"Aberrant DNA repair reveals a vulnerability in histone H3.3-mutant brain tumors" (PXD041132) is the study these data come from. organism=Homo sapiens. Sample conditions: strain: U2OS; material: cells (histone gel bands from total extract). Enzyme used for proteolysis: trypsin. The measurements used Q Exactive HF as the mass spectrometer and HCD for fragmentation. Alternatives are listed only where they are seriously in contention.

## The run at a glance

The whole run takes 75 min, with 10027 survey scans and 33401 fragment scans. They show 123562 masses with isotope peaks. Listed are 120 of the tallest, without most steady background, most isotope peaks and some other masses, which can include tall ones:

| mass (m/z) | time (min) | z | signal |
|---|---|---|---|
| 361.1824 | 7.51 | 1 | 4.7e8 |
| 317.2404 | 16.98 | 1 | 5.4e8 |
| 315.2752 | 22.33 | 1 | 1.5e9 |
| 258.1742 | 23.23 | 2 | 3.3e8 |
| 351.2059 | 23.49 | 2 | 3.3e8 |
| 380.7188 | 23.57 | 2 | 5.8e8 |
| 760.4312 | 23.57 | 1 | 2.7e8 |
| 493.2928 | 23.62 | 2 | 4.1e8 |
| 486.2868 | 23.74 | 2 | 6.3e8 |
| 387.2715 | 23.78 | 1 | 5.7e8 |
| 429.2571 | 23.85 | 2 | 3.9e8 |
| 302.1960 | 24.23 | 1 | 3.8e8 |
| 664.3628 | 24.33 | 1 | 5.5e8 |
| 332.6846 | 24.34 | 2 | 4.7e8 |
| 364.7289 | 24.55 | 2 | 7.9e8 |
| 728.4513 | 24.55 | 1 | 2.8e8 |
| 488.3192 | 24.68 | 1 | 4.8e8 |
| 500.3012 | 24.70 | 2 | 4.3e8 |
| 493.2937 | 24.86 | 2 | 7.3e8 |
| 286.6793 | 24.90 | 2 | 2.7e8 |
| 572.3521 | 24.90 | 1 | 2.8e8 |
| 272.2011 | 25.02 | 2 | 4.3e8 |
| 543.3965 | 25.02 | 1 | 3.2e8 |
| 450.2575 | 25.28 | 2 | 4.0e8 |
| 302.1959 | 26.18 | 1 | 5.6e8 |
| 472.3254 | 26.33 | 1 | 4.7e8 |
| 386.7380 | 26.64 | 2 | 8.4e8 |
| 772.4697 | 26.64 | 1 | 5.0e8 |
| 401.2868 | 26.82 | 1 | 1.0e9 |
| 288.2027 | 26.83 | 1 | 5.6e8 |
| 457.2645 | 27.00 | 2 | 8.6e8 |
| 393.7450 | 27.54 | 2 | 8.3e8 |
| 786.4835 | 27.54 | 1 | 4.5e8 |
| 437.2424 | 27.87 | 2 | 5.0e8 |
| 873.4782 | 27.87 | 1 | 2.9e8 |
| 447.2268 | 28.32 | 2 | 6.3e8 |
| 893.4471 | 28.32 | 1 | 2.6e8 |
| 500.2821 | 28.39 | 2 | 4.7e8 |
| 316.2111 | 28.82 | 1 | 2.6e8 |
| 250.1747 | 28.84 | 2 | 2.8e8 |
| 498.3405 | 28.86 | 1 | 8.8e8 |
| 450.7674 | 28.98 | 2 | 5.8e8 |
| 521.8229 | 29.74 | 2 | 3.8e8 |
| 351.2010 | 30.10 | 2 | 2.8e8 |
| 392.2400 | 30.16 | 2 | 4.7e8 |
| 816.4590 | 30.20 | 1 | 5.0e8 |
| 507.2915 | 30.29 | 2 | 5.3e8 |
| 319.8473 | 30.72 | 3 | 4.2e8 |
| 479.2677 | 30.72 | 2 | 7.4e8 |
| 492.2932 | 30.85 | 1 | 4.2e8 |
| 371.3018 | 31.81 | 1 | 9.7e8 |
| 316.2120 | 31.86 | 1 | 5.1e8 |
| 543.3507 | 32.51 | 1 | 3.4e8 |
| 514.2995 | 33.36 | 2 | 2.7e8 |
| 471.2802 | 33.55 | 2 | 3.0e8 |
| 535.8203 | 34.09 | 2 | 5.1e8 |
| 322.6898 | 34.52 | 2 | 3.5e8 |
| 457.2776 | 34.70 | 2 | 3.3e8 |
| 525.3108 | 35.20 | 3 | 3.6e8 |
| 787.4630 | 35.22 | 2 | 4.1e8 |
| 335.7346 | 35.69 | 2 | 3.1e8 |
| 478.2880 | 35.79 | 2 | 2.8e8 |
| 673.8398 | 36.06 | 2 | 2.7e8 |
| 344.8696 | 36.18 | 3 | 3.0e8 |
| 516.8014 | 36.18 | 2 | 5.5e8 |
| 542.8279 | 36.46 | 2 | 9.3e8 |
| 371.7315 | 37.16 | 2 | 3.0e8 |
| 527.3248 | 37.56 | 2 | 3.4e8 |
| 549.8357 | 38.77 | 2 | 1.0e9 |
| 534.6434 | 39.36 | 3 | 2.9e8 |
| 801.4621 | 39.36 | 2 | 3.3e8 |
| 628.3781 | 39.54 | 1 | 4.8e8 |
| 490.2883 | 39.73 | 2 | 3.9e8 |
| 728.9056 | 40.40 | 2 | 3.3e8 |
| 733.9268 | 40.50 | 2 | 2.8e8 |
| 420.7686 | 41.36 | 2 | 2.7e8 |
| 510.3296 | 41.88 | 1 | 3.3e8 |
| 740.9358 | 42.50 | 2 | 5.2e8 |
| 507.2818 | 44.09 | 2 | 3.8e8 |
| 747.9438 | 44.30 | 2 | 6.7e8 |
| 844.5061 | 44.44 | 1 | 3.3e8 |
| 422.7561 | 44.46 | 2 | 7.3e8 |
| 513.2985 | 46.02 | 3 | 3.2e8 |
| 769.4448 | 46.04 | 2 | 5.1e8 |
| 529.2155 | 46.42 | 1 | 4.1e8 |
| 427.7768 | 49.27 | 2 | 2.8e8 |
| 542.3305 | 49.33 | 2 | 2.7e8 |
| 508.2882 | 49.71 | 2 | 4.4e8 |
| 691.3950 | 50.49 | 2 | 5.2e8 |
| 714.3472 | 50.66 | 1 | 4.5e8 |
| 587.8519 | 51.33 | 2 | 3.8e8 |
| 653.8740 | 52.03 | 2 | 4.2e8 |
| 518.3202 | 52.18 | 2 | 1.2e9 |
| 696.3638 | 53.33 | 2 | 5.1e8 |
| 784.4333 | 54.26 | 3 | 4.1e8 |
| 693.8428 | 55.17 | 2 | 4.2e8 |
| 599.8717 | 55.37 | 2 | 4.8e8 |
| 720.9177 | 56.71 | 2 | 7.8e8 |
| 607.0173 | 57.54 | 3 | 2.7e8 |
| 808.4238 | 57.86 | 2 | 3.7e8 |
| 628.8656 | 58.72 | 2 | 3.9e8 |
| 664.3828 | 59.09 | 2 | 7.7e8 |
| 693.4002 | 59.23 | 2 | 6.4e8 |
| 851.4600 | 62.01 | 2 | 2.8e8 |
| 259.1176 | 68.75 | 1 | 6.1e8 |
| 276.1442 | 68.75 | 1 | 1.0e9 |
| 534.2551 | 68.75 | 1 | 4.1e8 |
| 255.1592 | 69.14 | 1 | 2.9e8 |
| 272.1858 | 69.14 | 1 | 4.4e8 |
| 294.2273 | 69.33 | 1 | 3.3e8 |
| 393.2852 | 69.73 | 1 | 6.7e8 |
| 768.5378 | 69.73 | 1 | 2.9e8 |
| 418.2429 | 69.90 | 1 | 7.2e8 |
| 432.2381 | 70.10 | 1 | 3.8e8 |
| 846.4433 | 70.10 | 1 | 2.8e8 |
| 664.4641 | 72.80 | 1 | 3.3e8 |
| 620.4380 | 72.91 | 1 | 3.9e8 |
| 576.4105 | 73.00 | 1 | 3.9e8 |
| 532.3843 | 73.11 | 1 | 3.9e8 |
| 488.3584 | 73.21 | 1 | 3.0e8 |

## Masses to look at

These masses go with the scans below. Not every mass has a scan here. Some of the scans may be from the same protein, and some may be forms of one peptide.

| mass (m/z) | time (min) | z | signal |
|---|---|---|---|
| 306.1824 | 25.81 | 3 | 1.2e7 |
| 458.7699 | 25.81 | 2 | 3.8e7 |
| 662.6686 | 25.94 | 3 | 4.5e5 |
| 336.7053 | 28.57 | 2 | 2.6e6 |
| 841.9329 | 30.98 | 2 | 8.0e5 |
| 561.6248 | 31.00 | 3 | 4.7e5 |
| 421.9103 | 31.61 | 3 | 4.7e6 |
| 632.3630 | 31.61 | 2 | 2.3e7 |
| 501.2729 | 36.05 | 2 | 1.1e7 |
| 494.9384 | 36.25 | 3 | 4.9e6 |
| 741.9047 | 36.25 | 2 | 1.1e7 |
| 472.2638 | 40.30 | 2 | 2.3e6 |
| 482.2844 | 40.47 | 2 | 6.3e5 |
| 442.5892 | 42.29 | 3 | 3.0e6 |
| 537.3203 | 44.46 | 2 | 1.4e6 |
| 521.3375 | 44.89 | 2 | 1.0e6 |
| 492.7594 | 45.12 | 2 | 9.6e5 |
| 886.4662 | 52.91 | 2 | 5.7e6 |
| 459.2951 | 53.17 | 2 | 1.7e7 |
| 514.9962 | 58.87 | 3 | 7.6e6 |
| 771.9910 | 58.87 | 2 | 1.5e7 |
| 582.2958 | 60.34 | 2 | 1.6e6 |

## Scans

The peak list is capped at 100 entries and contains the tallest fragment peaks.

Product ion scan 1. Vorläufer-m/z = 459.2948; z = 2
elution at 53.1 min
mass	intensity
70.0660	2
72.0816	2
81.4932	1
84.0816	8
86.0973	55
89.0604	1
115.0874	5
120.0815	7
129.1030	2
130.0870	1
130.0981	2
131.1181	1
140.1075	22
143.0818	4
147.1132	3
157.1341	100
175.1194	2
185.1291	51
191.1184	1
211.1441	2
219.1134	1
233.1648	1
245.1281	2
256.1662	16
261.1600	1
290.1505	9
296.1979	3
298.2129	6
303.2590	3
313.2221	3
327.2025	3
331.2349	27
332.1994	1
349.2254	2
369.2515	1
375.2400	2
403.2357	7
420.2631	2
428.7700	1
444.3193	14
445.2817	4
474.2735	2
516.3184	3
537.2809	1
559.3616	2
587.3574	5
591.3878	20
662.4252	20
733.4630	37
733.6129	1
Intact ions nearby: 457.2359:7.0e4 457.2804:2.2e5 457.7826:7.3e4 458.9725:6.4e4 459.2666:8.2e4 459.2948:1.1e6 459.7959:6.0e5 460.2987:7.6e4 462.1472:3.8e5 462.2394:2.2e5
ID: ALAAFLK(prop)K [90%]
Peak identities: y1 (147.1132); y2 (331.2349); y3 (444.3193); y4 (591.3878); y4++ (296.1979); y5 (662.4252); y6 (733.4630); b2 (185.1291); b3 (256.1662); b4 (327.2025); b5 (474.2735); b6 (587.3574); y1-H2O (129.1030); y1-NH3 (130.0870); y2-H2O (313.2221); a2 (157.1341); a6 (559.3616); int AA-CO (115.0874); int AA (143.0818); int AF-CO (191.1184); int AF (219.1134); int FL-CO (233.1648); int FL (261.1600); int AAF (290.1505); int LK(prop) (298.2129); int AFL (332.1994); int LAAF (403.2357); int FLK(prop) (445.2817); int AFLK(prop) (516.3184); immonium K-NH3 (84.0816); immonium L/I (86.0973); immonium F (120.0815)

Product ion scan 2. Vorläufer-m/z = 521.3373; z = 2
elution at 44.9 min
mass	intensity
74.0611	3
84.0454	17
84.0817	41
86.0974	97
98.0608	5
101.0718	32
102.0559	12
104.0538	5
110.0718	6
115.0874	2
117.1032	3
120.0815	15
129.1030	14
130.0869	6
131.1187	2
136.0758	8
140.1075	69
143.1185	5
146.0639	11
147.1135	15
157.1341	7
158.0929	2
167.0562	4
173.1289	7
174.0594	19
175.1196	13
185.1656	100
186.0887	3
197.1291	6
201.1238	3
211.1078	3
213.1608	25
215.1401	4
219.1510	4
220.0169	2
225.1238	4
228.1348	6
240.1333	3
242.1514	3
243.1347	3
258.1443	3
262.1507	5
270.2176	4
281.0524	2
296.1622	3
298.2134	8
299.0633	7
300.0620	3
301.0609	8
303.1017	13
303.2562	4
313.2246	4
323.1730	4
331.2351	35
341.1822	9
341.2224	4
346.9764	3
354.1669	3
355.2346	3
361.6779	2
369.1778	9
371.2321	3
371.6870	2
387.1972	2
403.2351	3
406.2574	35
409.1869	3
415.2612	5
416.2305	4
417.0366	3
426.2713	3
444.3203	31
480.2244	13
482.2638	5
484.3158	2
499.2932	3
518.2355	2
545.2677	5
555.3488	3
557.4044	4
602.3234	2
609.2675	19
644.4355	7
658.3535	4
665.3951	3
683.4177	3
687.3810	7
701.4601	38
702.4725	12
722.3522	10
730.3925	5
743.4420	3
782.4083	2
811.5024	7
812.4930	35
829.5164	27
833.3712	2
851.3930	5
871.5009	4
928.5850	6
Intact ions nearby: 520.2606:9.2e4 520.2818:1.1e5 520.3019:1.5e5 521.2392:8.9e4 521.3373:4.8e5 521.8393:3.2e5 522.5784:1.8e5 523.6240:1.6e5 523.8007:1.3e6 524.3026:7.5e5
ID: not identified

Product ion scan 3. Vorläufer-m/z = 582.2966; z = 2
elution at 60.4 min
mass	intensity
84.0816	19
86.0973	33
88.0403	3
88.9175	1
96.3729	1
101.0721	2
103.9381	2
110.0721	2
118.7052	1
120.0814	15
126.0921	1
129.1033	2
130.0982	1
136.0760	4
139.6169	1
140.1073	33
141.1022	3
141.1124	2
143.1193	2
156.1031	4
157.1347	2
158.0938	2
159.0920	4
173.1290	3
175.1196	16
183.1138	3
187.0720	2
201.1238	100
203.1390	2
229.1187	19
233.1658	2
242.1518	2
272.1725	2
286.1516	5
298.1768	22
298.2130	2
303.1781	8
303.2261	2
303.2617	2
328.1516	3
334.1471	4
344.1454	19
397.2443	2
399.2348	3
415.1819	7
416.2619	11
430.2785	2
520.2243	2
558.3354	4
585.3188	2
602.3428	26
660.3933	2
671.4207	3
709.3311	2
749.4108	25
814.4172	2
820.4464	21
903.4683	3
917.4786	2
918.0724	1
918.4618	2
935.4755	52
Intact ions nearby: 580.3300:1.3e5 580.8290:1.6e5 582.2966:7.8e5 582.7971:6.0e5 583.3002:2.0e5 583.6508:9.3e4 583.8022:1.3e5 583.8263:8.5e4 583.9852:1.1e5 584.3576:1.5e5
ID: DIDAFWLQR [99%]
Peak identities: y1 (175.1196); y2 (303.1781); y3 (416.2619); y4 (602.3428); y5 (749.4108); y6 (820.4464); y7 (935.4755); b2 (229.1187); b3 (344.1454); b4 (415.1819); y1-NH3 (158.0938); y2-NH3 (286.1516); y3-NH3 (399.2348); y4-NH3 (585.3188); a1 (88.0403); a2 (201.1238); int DA (187.0720); int LQ (242.1518); immonium L/I (86.0973); immonium Q (101.0721); immonium F (120.0814); immonium W (159.0920)

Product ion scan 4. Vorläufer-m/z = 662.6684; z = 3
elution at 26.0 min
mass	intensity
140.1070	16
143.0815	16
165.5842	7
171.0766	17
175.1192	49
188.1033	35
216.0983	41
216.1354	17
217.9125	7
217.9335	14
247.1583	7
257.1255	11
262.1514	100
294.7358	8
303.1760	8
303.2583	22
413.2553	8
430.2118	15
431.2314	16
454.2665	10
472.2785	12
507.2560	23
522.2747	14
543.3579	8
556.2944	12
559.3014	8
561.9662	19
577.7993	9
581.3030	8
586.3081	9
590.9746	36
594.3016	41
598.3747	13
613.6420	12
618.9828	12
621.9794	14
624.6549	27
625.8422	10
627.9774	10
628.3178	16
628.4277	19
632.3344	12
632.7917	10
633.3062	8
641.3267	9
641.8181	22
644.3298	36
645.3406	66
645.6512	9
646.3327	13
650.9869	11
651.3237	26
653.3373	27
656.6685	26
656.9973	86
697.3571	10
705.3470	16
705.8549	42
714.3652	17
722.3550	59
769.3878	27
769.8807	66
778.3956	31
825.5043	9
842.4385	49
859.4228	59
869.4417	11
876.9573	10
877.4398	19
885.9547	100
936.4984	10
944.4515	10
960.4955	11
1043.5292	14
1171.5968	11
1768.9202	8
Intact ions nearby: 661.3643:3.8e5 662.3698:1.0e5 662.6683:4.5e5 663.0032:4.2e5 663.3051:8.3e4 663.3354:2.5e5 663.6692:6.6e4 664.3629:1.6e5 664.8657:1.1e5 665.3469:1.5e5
ID: NTSKQQQQK(prop)HQYQQR [90%]
Peak identities: y1 (175.1192); y2 (303.1760); y4 (594.3016); y5 (722.3550); y6 (859.4228); y6++ (430.2118); y7 (1043.5292); y7++ (522.2747); y8 (1171.5968); y8++ (586.3081); y10++ (714.3652); y12++ (842.4385); y13++ (885.9547); y13+++ (590.9746); y14+++ (624.6549); b2 (216.0983); b4 (431.2314); b12++ (778.3956); y8-NH3++ (577.7993); y9-NH3++ (641.8181); y10-NH3++ (705.8549); y13-H2O++ (876.9573); y13-NH3++ (877.4398); b12-H2O++ (769.3878); b12-NH3++ (769.8807); a2 (188.1033); precursor-H2O+++ (656.6685); precursor-NH3+++ (656.9973); int SK (216.1354); int QQ (257.1255)

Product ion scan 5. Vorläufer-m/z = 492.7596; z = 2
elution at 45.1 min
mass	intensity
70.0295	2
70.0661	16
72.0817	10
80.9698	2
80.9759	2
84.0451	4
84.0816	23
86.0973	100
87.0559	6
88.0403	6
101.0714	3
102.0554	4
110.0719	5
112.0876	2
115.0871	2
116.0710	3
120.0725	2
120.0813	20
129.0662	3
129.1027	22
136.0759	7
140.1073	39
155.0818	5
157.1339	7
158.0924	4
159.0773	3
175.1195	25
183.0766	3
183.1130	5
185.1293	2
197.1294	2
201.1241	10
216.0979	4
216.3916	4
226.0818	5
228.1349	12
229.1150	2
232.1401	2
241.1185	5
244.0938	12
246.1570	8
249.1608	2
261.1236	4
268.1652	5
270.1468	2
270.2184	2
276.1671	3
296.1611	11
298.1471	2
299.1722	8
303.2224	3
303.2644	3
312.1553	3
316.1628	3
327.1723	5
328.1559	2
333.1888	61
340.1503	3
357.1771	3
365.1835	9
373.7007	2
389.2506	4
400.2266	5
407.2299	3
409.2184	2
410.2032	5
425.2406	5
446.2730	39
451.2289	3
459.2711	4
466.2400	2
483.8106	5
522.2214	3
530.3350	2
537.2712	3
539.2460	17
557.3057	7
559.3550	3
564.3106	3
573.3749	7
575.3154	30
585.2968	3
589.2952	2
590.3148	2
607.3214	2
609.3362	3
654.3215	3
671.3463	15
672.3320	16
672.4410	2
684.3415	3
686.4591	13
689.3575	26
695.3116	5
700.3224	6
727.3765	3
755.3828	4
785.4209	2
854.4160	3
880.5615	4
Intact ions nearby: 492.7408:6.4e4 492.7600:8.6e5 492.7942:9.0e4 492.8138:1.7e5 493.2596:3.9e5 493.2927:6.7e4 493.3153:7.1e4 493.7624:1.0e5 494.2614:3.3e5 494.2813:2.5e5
ID: (pyro)-QALNEISAR [99%]
Peak identities: y1 (175.1195); y2 (246.1570); y3 (333.1888); y4 (446.2730); y5 (575.3154); y6 (689.3575); b2 (183.0766); b3 (296.1611); b4 (410.2032); b5 (539.2460); y1-NH3 (158.0924); y3-NH3 (316.1628); y5-H2O (557.3057); y6-H2O (671.3463); y6-NH3 (672.3320); y7-NH3 (785.4209); b5-NH3 (522.2214); a1 (84.0451); a2 (155.0818); a3 (268.1652); int AL-CO (157.1339); int SA (159.0773); int IS-H2O (183.1130); int AL (185.1293); int IS (201.1241); int NE-CO (216.0979); int NE-H2O (226.0818); int LN (228.1349); int NE (244.0938); int ALN (299.1722); int LNE (357.1771); immonium L/I (86.0973); immonium N (87.0559); immonium Q (101.0714); immonium E (102.0554); immonium R-NH3 (112.0876)

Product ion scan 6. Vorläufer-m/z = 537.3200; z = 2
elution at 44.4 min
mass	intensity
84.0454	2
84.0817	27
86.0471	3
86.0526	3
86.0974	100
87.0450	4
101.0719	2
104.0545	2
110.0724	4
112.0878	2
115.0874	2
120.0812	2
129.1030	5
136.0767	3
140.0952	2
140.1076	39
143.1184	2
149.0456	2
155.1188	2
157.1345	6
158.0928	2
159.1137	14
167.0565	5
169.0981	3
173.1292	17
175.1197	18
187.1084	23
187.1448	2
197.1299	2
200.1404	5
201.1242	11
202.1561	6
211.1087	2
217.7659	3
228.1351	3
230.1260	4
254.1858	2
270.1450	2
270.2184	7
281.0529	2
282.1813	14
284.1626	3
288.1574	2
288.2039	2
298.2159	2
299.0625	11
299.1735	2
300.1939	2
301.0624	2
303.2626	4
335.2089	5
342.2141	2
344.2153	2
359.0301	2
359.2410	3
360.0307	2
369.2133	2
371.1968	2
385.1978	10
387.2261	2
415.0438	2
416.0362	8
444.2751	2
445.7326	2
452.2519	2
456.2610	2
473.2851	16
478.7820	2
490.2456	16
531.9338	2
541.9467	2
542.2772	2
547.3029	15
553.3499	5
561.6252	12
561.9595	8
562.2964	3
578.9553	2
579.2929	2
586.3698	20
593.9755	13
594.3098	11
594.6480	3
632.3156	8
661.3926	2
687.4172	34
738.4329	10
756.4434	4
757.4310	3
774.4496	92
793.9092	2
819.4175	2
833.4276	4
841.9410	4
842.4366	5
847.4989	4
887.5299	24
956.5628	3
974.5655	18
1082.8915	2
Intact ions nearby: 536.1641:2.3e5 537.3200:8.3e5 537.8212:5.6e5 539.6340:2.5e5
ID: VSISTLNK(prop)R [90%]
Peak identities: y1 (175.1197); y2 (359.2410); y3 (473.2851); y4 (586.3698); y5 (687.4172); y5++ (344.2153); y6 (774.4496); y7 (887.5299); y7++ (444.2751); y8 (974.5655); b2 (187.1084); b3 (300.1939); b4 (387.2261); y1-NH3 (158.0928); y2-NH3 (342.2141); y3-NH3 (456.2610); y5-H2O++ (335.2089); y6-H2O (756.4434); y6-NH3 (757.4310); y8-H2O (956.5628); y8-H2O++ (478.7820); b2-H2O (169.0981); b3-H2O (282.1813); b4-H2O (369.2133); a2 (159.1137); int SI-CO (173.1292); int LN-CO (200.1404); int SI (201.1242); int LN (228.1351); int SIS-H2O (270.1450); int SIS (288.1574); int NK(prop) (299.1735); immonium L/I (86.0974); immonium R-NH3 (112.0878)

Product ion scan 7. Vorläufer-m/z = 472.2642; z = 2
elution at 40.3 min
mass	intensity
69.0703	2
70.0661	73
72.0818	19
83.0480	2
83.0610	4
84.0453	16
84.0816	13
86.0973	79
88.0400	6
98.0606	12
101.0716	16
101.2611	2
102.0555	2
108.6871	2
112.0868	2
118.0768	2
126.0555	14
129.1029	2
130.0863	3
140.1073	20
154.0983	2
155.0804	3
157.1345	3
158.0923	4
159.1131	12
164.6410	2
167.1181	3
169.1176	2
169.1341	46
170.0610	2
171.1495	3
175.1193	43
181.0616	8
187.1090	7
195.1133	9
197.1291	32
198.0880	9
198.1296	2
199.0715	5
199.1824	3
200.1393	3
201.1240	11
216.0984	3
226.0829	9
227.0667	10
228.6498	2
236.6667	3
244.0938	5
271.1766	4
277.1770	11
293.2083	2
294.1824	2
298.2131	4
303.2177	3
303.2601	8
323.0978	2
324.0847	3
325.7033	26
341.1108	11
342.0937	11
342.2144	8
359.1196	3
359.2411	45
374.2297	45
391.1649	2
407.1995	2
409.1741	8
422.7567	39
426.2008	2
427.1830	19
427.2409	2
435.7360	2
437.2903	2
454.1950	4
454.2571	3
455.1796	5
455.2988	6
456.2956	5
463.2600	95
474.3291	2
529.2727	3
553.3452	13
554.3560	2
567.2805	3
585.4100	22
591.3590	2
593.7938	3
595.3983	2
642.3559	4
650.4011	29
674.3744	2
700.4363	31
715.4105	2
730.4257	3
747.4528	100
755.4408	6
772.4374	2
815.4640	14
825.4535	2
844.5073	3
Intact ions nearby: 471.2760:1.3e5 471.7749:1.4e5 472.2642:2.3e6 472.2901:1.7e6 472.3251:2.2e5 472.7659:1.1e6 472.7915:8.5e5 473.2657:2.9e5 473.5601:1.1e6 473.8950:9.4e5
ID: QDDILK(prop)R [90%]
Peak identities: y1 (175.1193); y2 (359.2411); y4 (585.4100); y4++ (293.2083); y5 (700.4363); y6 (815.4640); b2 (244.0938); b3 (359.1196); y1-NH3 (158.0923); y2-NH3 (342.2144); y3-NH3 (455.2988); b2-H2O (226.0829); b2-NH3 (227.0667); b3-H2O (341.1108); b3-NH3 (342.0937); b4-H2O (454.1950); b4-NH3 (455.1796); b5-H2O (567.2805); a1 (101.0716); a2 (216.0984); precursor-H2O++ (463.2600); immonium Q-NH3 (84.0453); immonium L/I (86.0973); immonium D (88.0400); immonium R-NH3 (112.0868)

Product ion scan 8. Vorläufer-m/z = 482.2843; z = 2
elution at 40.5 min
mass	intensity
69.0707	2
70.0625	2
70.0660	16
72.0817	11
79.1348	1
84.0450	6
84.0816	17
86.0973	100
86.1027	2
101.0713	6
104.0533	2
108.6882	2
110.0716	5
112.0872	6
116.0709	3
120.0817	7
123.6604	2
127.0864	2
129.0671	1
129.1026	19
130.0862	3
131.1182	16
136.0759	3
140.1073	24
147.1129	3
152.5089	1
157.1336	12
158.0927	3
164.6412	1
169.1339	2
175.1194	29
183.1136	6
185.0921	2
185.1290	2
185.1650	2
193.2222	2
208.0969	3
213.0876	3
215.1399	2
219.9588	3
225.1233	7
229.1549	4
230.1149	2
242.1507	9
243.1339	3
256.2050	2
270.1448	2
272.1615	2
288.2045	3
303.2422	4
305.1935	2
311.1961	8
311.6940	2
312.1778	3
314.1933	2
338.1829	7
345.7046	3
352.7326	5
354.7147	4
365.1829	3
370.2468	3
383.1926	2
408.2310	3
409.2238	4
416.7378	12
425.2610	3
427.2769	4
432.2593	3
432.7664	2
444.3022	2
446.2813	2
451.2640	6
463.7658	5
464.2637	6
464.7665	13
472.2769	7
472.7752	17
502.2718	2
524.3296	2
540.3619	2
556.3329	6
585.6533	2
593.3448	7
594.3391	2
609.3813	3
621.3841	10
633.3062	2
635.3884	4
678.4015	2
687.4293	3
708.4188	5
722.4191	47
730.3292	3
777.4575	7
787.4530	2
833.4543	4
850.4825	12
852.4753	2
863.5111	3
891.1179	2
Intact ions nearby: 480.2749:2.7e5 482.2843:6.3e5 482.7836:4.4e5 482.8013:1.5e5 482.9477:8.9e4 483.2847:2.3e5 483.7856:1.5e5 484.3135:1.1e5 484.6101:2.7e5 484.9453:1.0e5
ID: IQSK(prop)LYR [90%]
Peak identities: y1 (175.1194); y2 (338.1829); y3 (451.2640); y4 (635.3884); y5 (722.4191); y6 (850.4825); b2 (242.1507); y1-NH3 (158.0927); y6-NH3 (833.4543); y6-H2O++ (416.7378); b2-NH3 (225.1233); immonium Q-NH3 (84.0450); immonium L/I (86.0973); immonium Q (101.0713); immonium R-NH3 (112.0872); immonium Y (136.0759)

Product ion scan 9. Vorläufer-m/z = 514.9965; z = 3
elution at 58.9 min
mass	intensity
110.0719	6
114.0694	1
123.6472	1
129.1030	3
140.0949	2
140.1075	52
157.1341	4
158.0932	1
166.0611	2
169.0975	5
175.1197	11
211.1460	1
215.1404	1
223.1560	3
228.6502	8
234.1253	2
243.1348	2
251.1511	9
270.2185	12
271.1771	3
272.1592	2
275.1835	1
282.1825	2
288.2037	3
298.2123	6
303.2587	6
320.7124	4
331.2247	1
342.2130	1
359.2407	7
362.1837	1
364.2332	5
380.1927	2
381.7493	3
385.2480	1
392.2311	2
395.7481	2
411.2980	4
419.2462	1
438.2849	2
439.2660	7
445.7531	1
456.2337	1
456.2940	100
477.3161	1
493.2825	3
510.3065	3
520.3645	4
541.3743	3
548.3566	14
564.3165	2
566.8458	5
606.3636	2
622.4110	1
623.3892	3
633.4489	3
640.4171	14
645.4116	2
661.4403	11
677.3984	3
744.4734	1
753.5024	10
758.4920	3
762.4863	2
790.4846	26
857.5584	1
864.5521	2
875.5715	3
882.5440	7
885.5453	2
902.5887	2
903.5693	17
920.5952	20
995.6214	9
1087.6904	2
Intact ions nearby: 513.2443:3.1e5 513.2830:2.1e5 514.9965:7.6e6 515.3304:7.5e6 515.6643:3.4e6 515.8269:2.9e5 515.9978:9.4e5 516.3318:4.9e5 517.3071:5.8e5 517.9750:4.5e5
ID: K(prop)LIHLEIK(prop)PAIR [85%] / (prop)-KLIHLEIK(prop)PAIR [5%]
The peaks do not settle the modification site.
Peak identities for the first candidate: y1 (175.1197); y2 (288.2037); y3 (359.2407); y4 (456.2940); y4++ (228.6502); y5 (640.4171); y5++ (320.7124); y6 (753.5024); y7 (882.5440); y8 (995.6214); y9++ (566.8458); y10++ (623.3892); b2 (298.2123); b3 (411.2980); b4 (548.3566); b5 (661.4403); b5++ (331.2247); b6 (790.4846); b6++ (395.7481); b7 (903.5693); b8 (1087.6904); y1-NH3 (158.0932); y2-NH3 (271.1771); y3-NH3 (342.2130); y4-H2O (438.2849); y4-NH3 (439.2660); a1 (157.1341); a2 (270.2185); a4 (520.3645); a5 (633.4489); a6 (762.4863); a7 (875.5715); int PA (169.0975); int LE-CO (215.1404); int IH-CO (223.1560); int LE (243.1348); int IH (251.1511); int K(prop)P (282.1825); int HLE-H2O (362.1837); int LIH (364.2332); int HLE (380.1927); int LIHL (477.3161); immonium H (110.0719)

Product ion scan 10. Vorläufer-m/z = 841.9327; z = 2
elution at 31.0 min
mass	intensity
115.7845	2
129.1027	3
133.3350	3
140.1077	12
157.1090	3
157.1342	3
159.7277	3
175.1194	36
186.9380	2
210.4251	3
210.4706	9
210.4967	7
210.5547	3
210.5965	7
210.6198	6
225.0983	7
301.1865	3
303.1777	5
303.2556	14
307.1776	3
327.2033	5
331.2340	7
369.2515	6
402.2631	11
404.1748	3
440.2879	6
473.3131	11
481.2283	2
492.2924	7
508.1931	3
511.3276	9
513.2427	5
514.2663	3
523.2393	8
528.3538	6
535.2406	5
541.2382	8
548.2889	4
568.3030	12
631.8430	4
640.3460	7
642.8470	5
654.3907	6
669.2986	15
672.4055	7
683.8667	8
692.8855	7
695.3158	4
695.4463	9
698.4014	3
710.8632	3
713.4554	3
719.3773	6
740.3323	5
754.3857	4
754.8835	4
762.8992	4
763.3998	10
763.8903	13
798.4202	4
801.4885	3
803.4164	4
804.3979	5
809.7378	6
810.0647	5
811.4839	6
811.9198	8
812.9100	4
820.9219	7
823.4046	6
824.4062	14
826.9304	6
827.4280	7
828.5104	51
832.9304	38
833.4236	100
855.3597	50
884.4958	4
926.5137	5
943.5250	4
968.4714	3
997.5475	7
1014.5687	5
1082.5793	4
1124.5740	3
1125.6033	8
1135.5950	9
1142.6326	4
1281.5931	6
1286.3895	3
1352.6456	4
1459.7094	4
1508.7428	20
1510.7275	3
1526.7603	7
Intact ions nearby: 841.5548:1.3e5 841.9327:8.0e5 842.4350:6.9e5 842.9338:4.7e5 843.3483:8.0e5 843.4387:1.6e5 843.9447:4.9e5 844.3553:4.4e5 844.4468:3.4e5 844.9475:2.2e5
ID: SASASHQADIK(prop)EARR [90%]
Peak identities: y1 (175.1194); y3 (402.2631); y6 (828.5104); y7 (943.5250); y8 (1014.5687); y9 (1142.6326); y10++ (640.3460); y11++ (683.8667); y12++ (719.3773); y13++ (762.8992); y14++ (798.4202); b5 (404.1748); b6 (541.2382); b7 (669.2986); b8 (740.3323); b9 (855.3597); b12 (1281.5931); b13 (1352.6456); b14 (1508.7428); b14++ (754.8835); y1-H2O (157.1090); y4-NH3 (514.2663); y5-NH3 (698.4014); y6-NH3 (811.4839); y7-NH3 (926.5137); y8-NH3 (997.5475); y9-NH3 (1125.6033); y10-NH3++ (631.8430); y12-NH3++ (710.8632); y13-NH3++ (754.3857); a6 (513.2427); precursor-H2O++ (832.9304); precursor-NH3++ (833.4236); int SH (225.0983)

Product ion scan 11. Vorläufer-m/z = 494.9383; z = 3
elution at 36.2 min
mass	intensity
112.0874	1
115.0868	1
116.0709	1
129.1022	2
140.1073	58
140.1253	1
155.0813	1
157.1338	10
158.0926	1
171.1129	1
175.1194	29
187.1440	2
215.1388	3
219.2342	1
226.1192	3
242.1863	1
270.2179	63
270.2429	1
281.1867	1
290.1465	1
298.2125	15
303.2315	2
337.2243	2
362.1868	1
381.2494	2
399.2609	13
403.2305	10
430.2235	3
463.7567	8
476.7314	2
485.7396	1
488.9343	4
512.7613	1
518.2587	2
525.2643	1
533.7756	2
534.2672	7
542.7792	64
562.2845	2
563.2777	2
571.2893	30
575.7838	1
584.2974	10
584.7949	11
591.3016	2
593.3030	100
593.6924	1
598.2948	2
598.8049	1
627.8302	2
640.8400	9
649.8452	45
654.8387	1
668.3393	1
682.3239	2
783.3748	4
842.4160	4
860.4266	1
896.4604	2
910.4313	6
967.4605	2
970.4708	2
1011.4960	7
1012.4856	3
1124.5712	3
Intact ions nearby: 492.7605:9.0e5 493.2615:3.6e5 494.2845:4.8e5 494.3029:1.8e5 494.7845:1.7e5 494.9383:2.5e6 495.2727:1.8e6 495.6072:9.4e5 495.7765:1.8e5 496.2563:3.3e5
ID: K(prop)LTPQGQRDLDR [85%]
Peak identities: y1 (175.1194); y2 (290.1465); y3 (403.2305); y4 (518.2587); y7++ (430.2235); y9++ (542.7792); y9+++ (362.1868); y10++ (593.3030); y11++ (649.8452); b2 (298.2125); b3 (399.2609); y1-NH3 (158.0926); y7-NH3 (842.4160); y8-NH3 (970.4708); y8-NH3++ (485.7396); y9-H2O++ (533.7756); y9-NH3++ (534.2672); y10-H2O++ (584.2974); y10-NH3++ (584.7949); y11-H2O++ (640.8400); b2-NH3 (281.1867); b3-H2O (381.2494); a1 (157.1338); a2 (270.2179); precursor-H2O+++ (488.9343); int LT-CO (187.1440); int LT (215.1388); int PQ (226.1192); int PQGQRD (682.3239); immonium R-NH3 (112.0874)

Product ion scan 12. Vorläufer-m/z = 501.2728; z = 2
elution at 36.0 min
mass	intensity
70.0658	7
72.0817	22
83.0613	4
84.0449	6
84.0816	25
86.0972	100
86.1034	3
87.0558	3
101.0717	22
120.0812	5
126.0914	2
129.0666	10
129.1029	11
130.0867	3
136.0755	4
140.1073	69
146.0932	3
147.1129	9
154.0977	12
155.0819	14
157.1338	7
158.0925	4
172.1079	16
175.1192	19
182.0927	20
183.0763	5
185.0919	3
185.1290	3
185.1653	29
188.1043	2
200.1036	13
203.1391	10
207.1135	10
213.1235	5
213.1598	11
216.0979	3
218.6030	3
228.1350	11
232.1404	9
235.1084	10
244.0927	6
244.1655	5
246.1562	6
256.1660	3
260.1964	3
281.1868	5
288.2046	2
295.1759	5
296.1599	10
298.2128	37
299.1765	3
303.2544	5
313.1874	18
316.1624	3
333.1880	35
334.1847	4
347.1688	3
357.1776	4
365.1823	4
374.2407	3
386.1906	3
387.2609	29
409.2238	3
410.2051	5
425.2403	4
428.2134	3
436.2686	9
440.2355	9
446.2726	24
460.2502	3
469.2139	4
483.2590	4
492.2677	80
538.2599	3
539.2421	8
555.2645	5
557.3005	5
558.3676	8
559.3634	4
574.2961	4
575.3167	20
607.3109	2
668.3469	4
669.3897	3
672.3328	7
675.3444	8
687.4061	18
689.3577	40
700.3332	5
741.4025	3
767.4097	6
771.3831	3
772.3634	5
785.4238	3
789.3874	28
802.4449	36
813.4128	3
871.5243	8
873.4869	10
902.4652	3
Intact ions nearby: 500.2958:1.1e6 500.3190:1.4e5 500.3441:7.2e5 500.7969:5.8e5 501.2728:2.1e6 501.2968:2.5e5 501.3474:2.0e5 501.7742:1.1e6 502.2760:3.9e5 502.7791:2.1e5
Against scan 5, the neutral mass is about 17.03 Da heavier. Shared peaks include scan 5's y1, y2, y3, y4, y5 and y6. Moved by the same mass: scan 5's b2 to 200.1036, b3 to 313.1874.
ID: QALNEISAR [99%]
Peak identities: y1 (175.1192); y2 (246.1562); y3 (333.1880); y4 (446.2726); y5 (575.3167); y6 (689.3577); y7 (802.4449); y8 (873.4869); b2 (200.1036); b3 (313.1874); y1-NH3 (158.0925); y3-NH3 (316.1624); y5-H2O (557.3005); y6-NH3 (672.3328); y7-NH3 (785.4238); b2-H2O (182.0927); b2-NH3 (183.0763); b3-H2O (295.1759); b3-NH3 (296.1599); b4-H2O (409.2238); b4-NH3 (410.2051); b5-H2O (538.2599); b5-NH3 (539.2421); a1 (101.0717); a2 (172.1079); precursor-H2O++ (492.2677); int AL-CO (157.1338); int AL (185.1290); int NE-CO (216.0979); int LN (228.1350); int NE (244.0927); int LNE (357.1776); int ALNE (428.2134); immonium E-H2O (84.0449); immonium L/I (86.0972); immonium N (87.0558)

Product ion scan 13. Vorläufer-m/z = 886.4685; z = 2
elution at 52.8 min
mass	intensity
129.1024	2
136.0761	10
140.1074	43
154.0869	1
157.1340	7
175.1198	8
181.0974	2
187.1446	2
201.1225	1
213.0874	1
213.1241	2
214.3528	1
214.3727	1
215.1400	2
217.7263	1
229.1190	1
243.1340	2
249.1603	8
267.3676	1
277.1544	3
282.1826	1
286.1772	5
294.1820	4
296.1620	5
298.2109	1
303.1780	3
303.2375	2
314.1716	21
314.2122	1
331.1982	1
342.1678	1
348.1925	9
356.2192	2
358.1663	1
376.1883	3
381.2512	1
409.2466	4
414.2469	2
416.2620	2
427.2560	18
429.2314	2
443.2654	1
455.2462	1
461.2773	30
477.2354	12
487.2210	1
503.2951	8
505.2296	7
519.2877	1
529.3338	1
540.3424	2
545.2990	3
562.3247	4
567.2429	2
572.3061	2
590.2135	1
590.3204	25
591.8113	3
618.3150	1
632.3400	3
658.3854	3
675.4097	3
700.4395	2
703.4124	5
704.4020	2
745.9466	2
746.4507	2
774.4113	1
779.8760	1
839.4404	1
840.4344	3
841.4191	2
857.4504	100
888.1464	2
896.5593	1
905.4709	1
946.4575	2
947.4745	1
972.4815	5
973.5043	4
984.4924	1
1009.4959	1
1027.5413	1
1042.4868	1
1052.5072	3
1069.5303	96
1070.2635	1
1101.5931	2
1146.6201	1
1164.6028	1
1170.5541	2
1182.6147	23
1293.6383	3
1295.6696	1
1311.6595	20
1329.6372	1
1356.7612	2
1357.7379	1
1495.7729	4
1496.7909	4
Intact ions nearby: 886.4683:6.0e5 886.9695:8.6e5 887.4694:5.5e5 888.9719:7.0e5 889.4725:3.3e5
ID: LYK(prop)ELPDPQESIQR [90%]
Peak identities: y1 (175.1198); y2 (303.1780); y3 (416.2620); y4 (503.2951); y5 (632.3400); y7 (857.4504); y7++ (429.2314); y8 (972.4815); y9 (1069.5303); y10 (1182.6147); y10++ (591.8113); y11 (1311.6595); y12 (1495.7729); b2 (277.1544); b3 (461.2773); b4 (590.3204); b5 (703.4124); y7-H2O (839.4404); y9-NH3 (1052.5072); y10-H2O (1164.6028); y11-H2O (1293.6383); b3-H2O (443.2654); b4-H2O (572.3061); a2 (249.1603); a4 (562.3247); a5 (675.4097); int SI (201.1225); int PD (213.0874); int EL-CO (215.1400); int EL (243.1340); int K(prop)E-CO (286.1772); int K(prop)E-H2O (296.1620); int K(prop)E (314.1716); int YK(prop) (348.1925); int K(prop)EL-H2O (409.2466); int K(prop)EL (427.2560); int YK(prop)E (477.2354); int PDPQE (567.2429); immonium Y (136.0761)

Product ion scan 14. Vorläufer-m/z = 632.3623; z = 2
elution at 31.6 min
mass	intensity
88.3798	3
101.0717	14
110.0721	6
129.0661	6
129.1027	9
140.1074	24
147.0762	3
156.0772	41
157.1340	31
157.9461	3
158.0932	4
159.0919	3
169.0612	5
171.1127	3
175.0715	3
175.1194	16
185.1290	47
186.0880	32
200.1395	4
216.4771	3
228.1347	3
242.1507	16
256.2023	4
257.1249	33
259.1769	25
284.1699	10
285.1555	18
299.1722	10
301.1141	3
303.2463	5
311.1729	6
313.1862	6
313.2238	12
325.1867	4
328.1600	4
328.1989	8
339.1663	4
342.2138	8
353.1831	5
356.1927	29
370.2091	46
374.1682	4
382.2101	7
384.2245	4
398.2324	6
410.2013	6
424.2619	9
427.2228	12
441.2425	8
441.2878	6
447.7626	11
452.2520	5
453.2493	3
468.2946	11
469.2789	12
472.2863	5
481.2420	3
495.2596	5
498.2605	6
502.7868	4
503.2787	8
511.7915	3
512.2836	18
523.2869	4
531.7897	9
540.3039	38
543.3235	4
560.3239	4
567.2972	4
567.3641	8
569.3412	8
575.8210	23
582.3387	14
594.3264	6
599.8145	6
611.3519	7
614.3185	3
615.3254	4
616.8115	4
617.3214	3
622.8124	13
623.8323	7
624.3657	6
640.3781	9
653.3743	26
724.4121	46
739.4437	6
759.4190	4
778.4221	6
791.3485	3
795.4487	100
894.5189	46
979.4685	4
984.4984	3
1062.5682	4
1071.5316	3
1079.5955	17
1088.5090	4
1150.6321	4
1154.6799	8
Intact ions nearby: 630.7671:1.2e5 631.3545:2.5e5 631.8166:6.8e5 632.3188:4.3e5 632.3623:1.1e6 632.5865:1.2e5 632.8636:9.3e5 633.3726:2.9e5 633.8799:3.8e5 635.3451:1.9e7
ID: IAGQVAAANK(prop)KH [85%]
Peak identities: y1 (156.0772); y2 (284.1699); y3 (468.2946); y4 (582.3387); y5 (653.3743); y6 (724.4121); y7 (795.4487); y7++ (398.2324); y8 (894.5189); y8++ (447.7626); y9++ (511.7915); y10 (1079.5955); y11 (1150.6321); y11++ (575.8210); b2 (185.1290); b3 (242.1507); b4 (370.2091); b5 (469.2789); b7 (611.3519); y9-NH3++ (503.2787); y10-NH3 (1062.5682); y10-NH3++ (531.7897); b4-NH3 (353.1831); b5-NH3 (452.2520); b6-NH3 (523.2869); b7-NH3 (594.3264); b9-H2O (778.4221); a2 (157.1340); a4 (342.2138); int AG (129.0661); int GQ-CO (158.0932); int VA (171.1127); int GQ (186.0880); int QV-CO (200.1395); int QV (228.1347); int AGQ (257.1249); int GQV (285.1555); int NK(prop) (299.1722); int VAAA (313.1862); int K(prop)K (313.2238); int AAAN (328.1600); int AGQV (356.1927); immonium Q (101.0717); immonium H (110.0721)

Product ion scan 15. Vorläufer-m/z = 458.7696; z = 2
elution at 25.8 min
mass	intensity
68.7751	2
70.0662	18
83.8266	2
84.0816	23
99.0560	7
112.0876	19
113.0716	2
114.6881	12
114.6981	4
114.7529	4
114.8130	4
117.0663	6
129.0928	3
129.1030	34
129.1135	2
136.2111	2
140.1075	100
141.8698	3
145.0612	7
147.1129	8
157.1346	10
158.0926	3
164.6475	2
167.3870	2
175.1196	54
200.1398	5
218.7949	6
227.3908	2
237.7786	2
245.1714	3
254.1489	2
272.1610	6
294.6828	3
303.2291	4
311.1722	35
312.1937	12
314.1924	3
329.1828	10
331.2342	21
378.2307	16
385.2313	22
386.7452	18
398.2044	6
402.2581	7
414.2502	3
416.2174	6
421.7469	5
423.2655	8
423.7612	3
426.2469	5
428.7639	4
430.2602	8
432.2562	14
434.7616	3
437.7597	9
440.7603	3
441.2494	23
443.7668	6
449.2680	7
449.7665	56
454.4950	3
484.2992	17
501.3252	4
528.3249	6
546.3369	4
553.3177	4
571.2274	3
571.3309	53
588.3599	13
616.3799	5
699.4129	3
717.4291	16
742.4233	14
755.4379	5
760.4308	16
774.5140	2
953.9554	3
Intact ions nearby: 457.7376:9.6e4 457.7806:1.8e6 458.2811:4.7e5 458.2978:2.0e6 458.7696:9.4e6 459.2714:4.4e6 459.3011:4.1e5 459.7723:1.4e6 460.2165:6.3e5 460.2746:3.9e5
ID: GSK(prop)SVARR [90%]
Peak identities: y1 (175.1196); y3 (402.2581); y4 (501.3252); y5 (588.3599); y5++ (294.6828); y6++ (386.7452); y7++ (430.2602); b2 (145.0612); b3 (329.1828); b4 (416.2174); b7 (742.4233); y1-NH3 (158.0926); y2-NH3 (314.1924); y3-NH3 (385.2313); y4-NH3 (484.2992); y5-NH3 (571.3309); y6-NH3++ (378.2307); y7-NH3++ (421.7469); b3-H2O (311.1722); b4-H2O (398.2044); a2 (117.0663); precursor-H2O++ (449.7665); int SK(prop)-H2O (254.1489); int SK(prop) (272.1610); int SVAR (414.2502); immonium R-NH3 (112.0876); immonium R (129.1135)

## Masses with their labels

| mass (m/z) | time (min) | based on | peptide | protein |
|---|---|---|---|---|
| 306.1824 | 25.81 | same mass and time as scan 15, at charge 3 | GSK(prop)SVARR | RPS19 |
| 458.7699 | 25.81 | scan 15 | GSK(prop)SVARR | RPS19 |
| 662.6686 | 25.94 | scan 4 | NTSKQQQQK(prop)HQYQQR | EIF3H |
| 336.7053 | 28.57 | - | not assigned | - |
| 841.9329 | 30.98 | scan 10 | SASASHQADIK(prop)EARR | LBR |
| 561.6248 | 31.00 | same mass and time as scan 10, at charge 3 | SASASHQADIK(prop)EARR | LBR |
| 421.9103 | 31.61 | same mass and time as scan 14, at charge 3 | IAGQVAAANK(prop)KH | RPS19 |
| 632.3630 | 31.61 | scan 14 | IAGQVAAANK(prop)KH | RPS19 |
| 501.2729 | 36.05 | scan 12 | QALNEISAR | STX4 |
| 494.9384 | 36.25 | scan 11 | K(prop)LTPQGQRDLDR | RPS19 |
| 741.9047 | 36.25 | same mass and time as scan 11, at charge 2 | K(prop)LTPQGQRDLDR | RPS19 |
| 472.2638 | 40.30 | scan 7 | QDDILK(prop)R | AIMP2 |
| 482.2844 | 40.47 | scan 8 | IQSK(prop)LYR | SNRNP200 |
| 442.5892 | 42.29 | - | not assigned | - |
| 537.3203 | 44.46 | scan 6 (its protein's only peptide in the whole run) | VSISTLNK(prop)R | NEGR1 (rests on one peptide) |
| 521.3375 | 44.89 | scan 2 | not assigned | - |
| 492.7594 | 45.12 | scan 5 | (pyro)-QALNEISAR | STX4 |
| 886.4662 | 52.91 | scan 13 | LYK(prop)ELPDPQESIQR | TF of Bos taurus, a contaminant |
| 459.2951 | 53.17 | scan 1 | ALAAFLK(prop)K | RPS19 |
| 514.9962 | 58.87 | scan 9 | K(prop)LIHLEIK(prop)PAIR (site uncertain) | MAP2K2 (or a close relative) |
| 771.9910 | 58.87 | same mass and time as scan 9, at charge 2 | K(prop)LIHLEIK(prop)PAIR (site uncertain) | MAP2K2 (or a close relative) |
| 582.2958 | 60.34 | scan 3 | DIDAFWLQR | SNRNP200 |

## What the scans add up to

- Scans 1, 11, 14 and 15: 4 peptides of Small ribosomal subunit protein eS19 (RPS19, P39019). These scans cover residues 17-24, 95-102 and 122-145 of its 145 residues.
- Scans 3 and 8: 2 peptides of U5 small nuclear ribonucleoprotein 200 kDa helicase (SNRNP200, O75643). These scans cover residues 262-270 and 484-490 of its 2136 residues.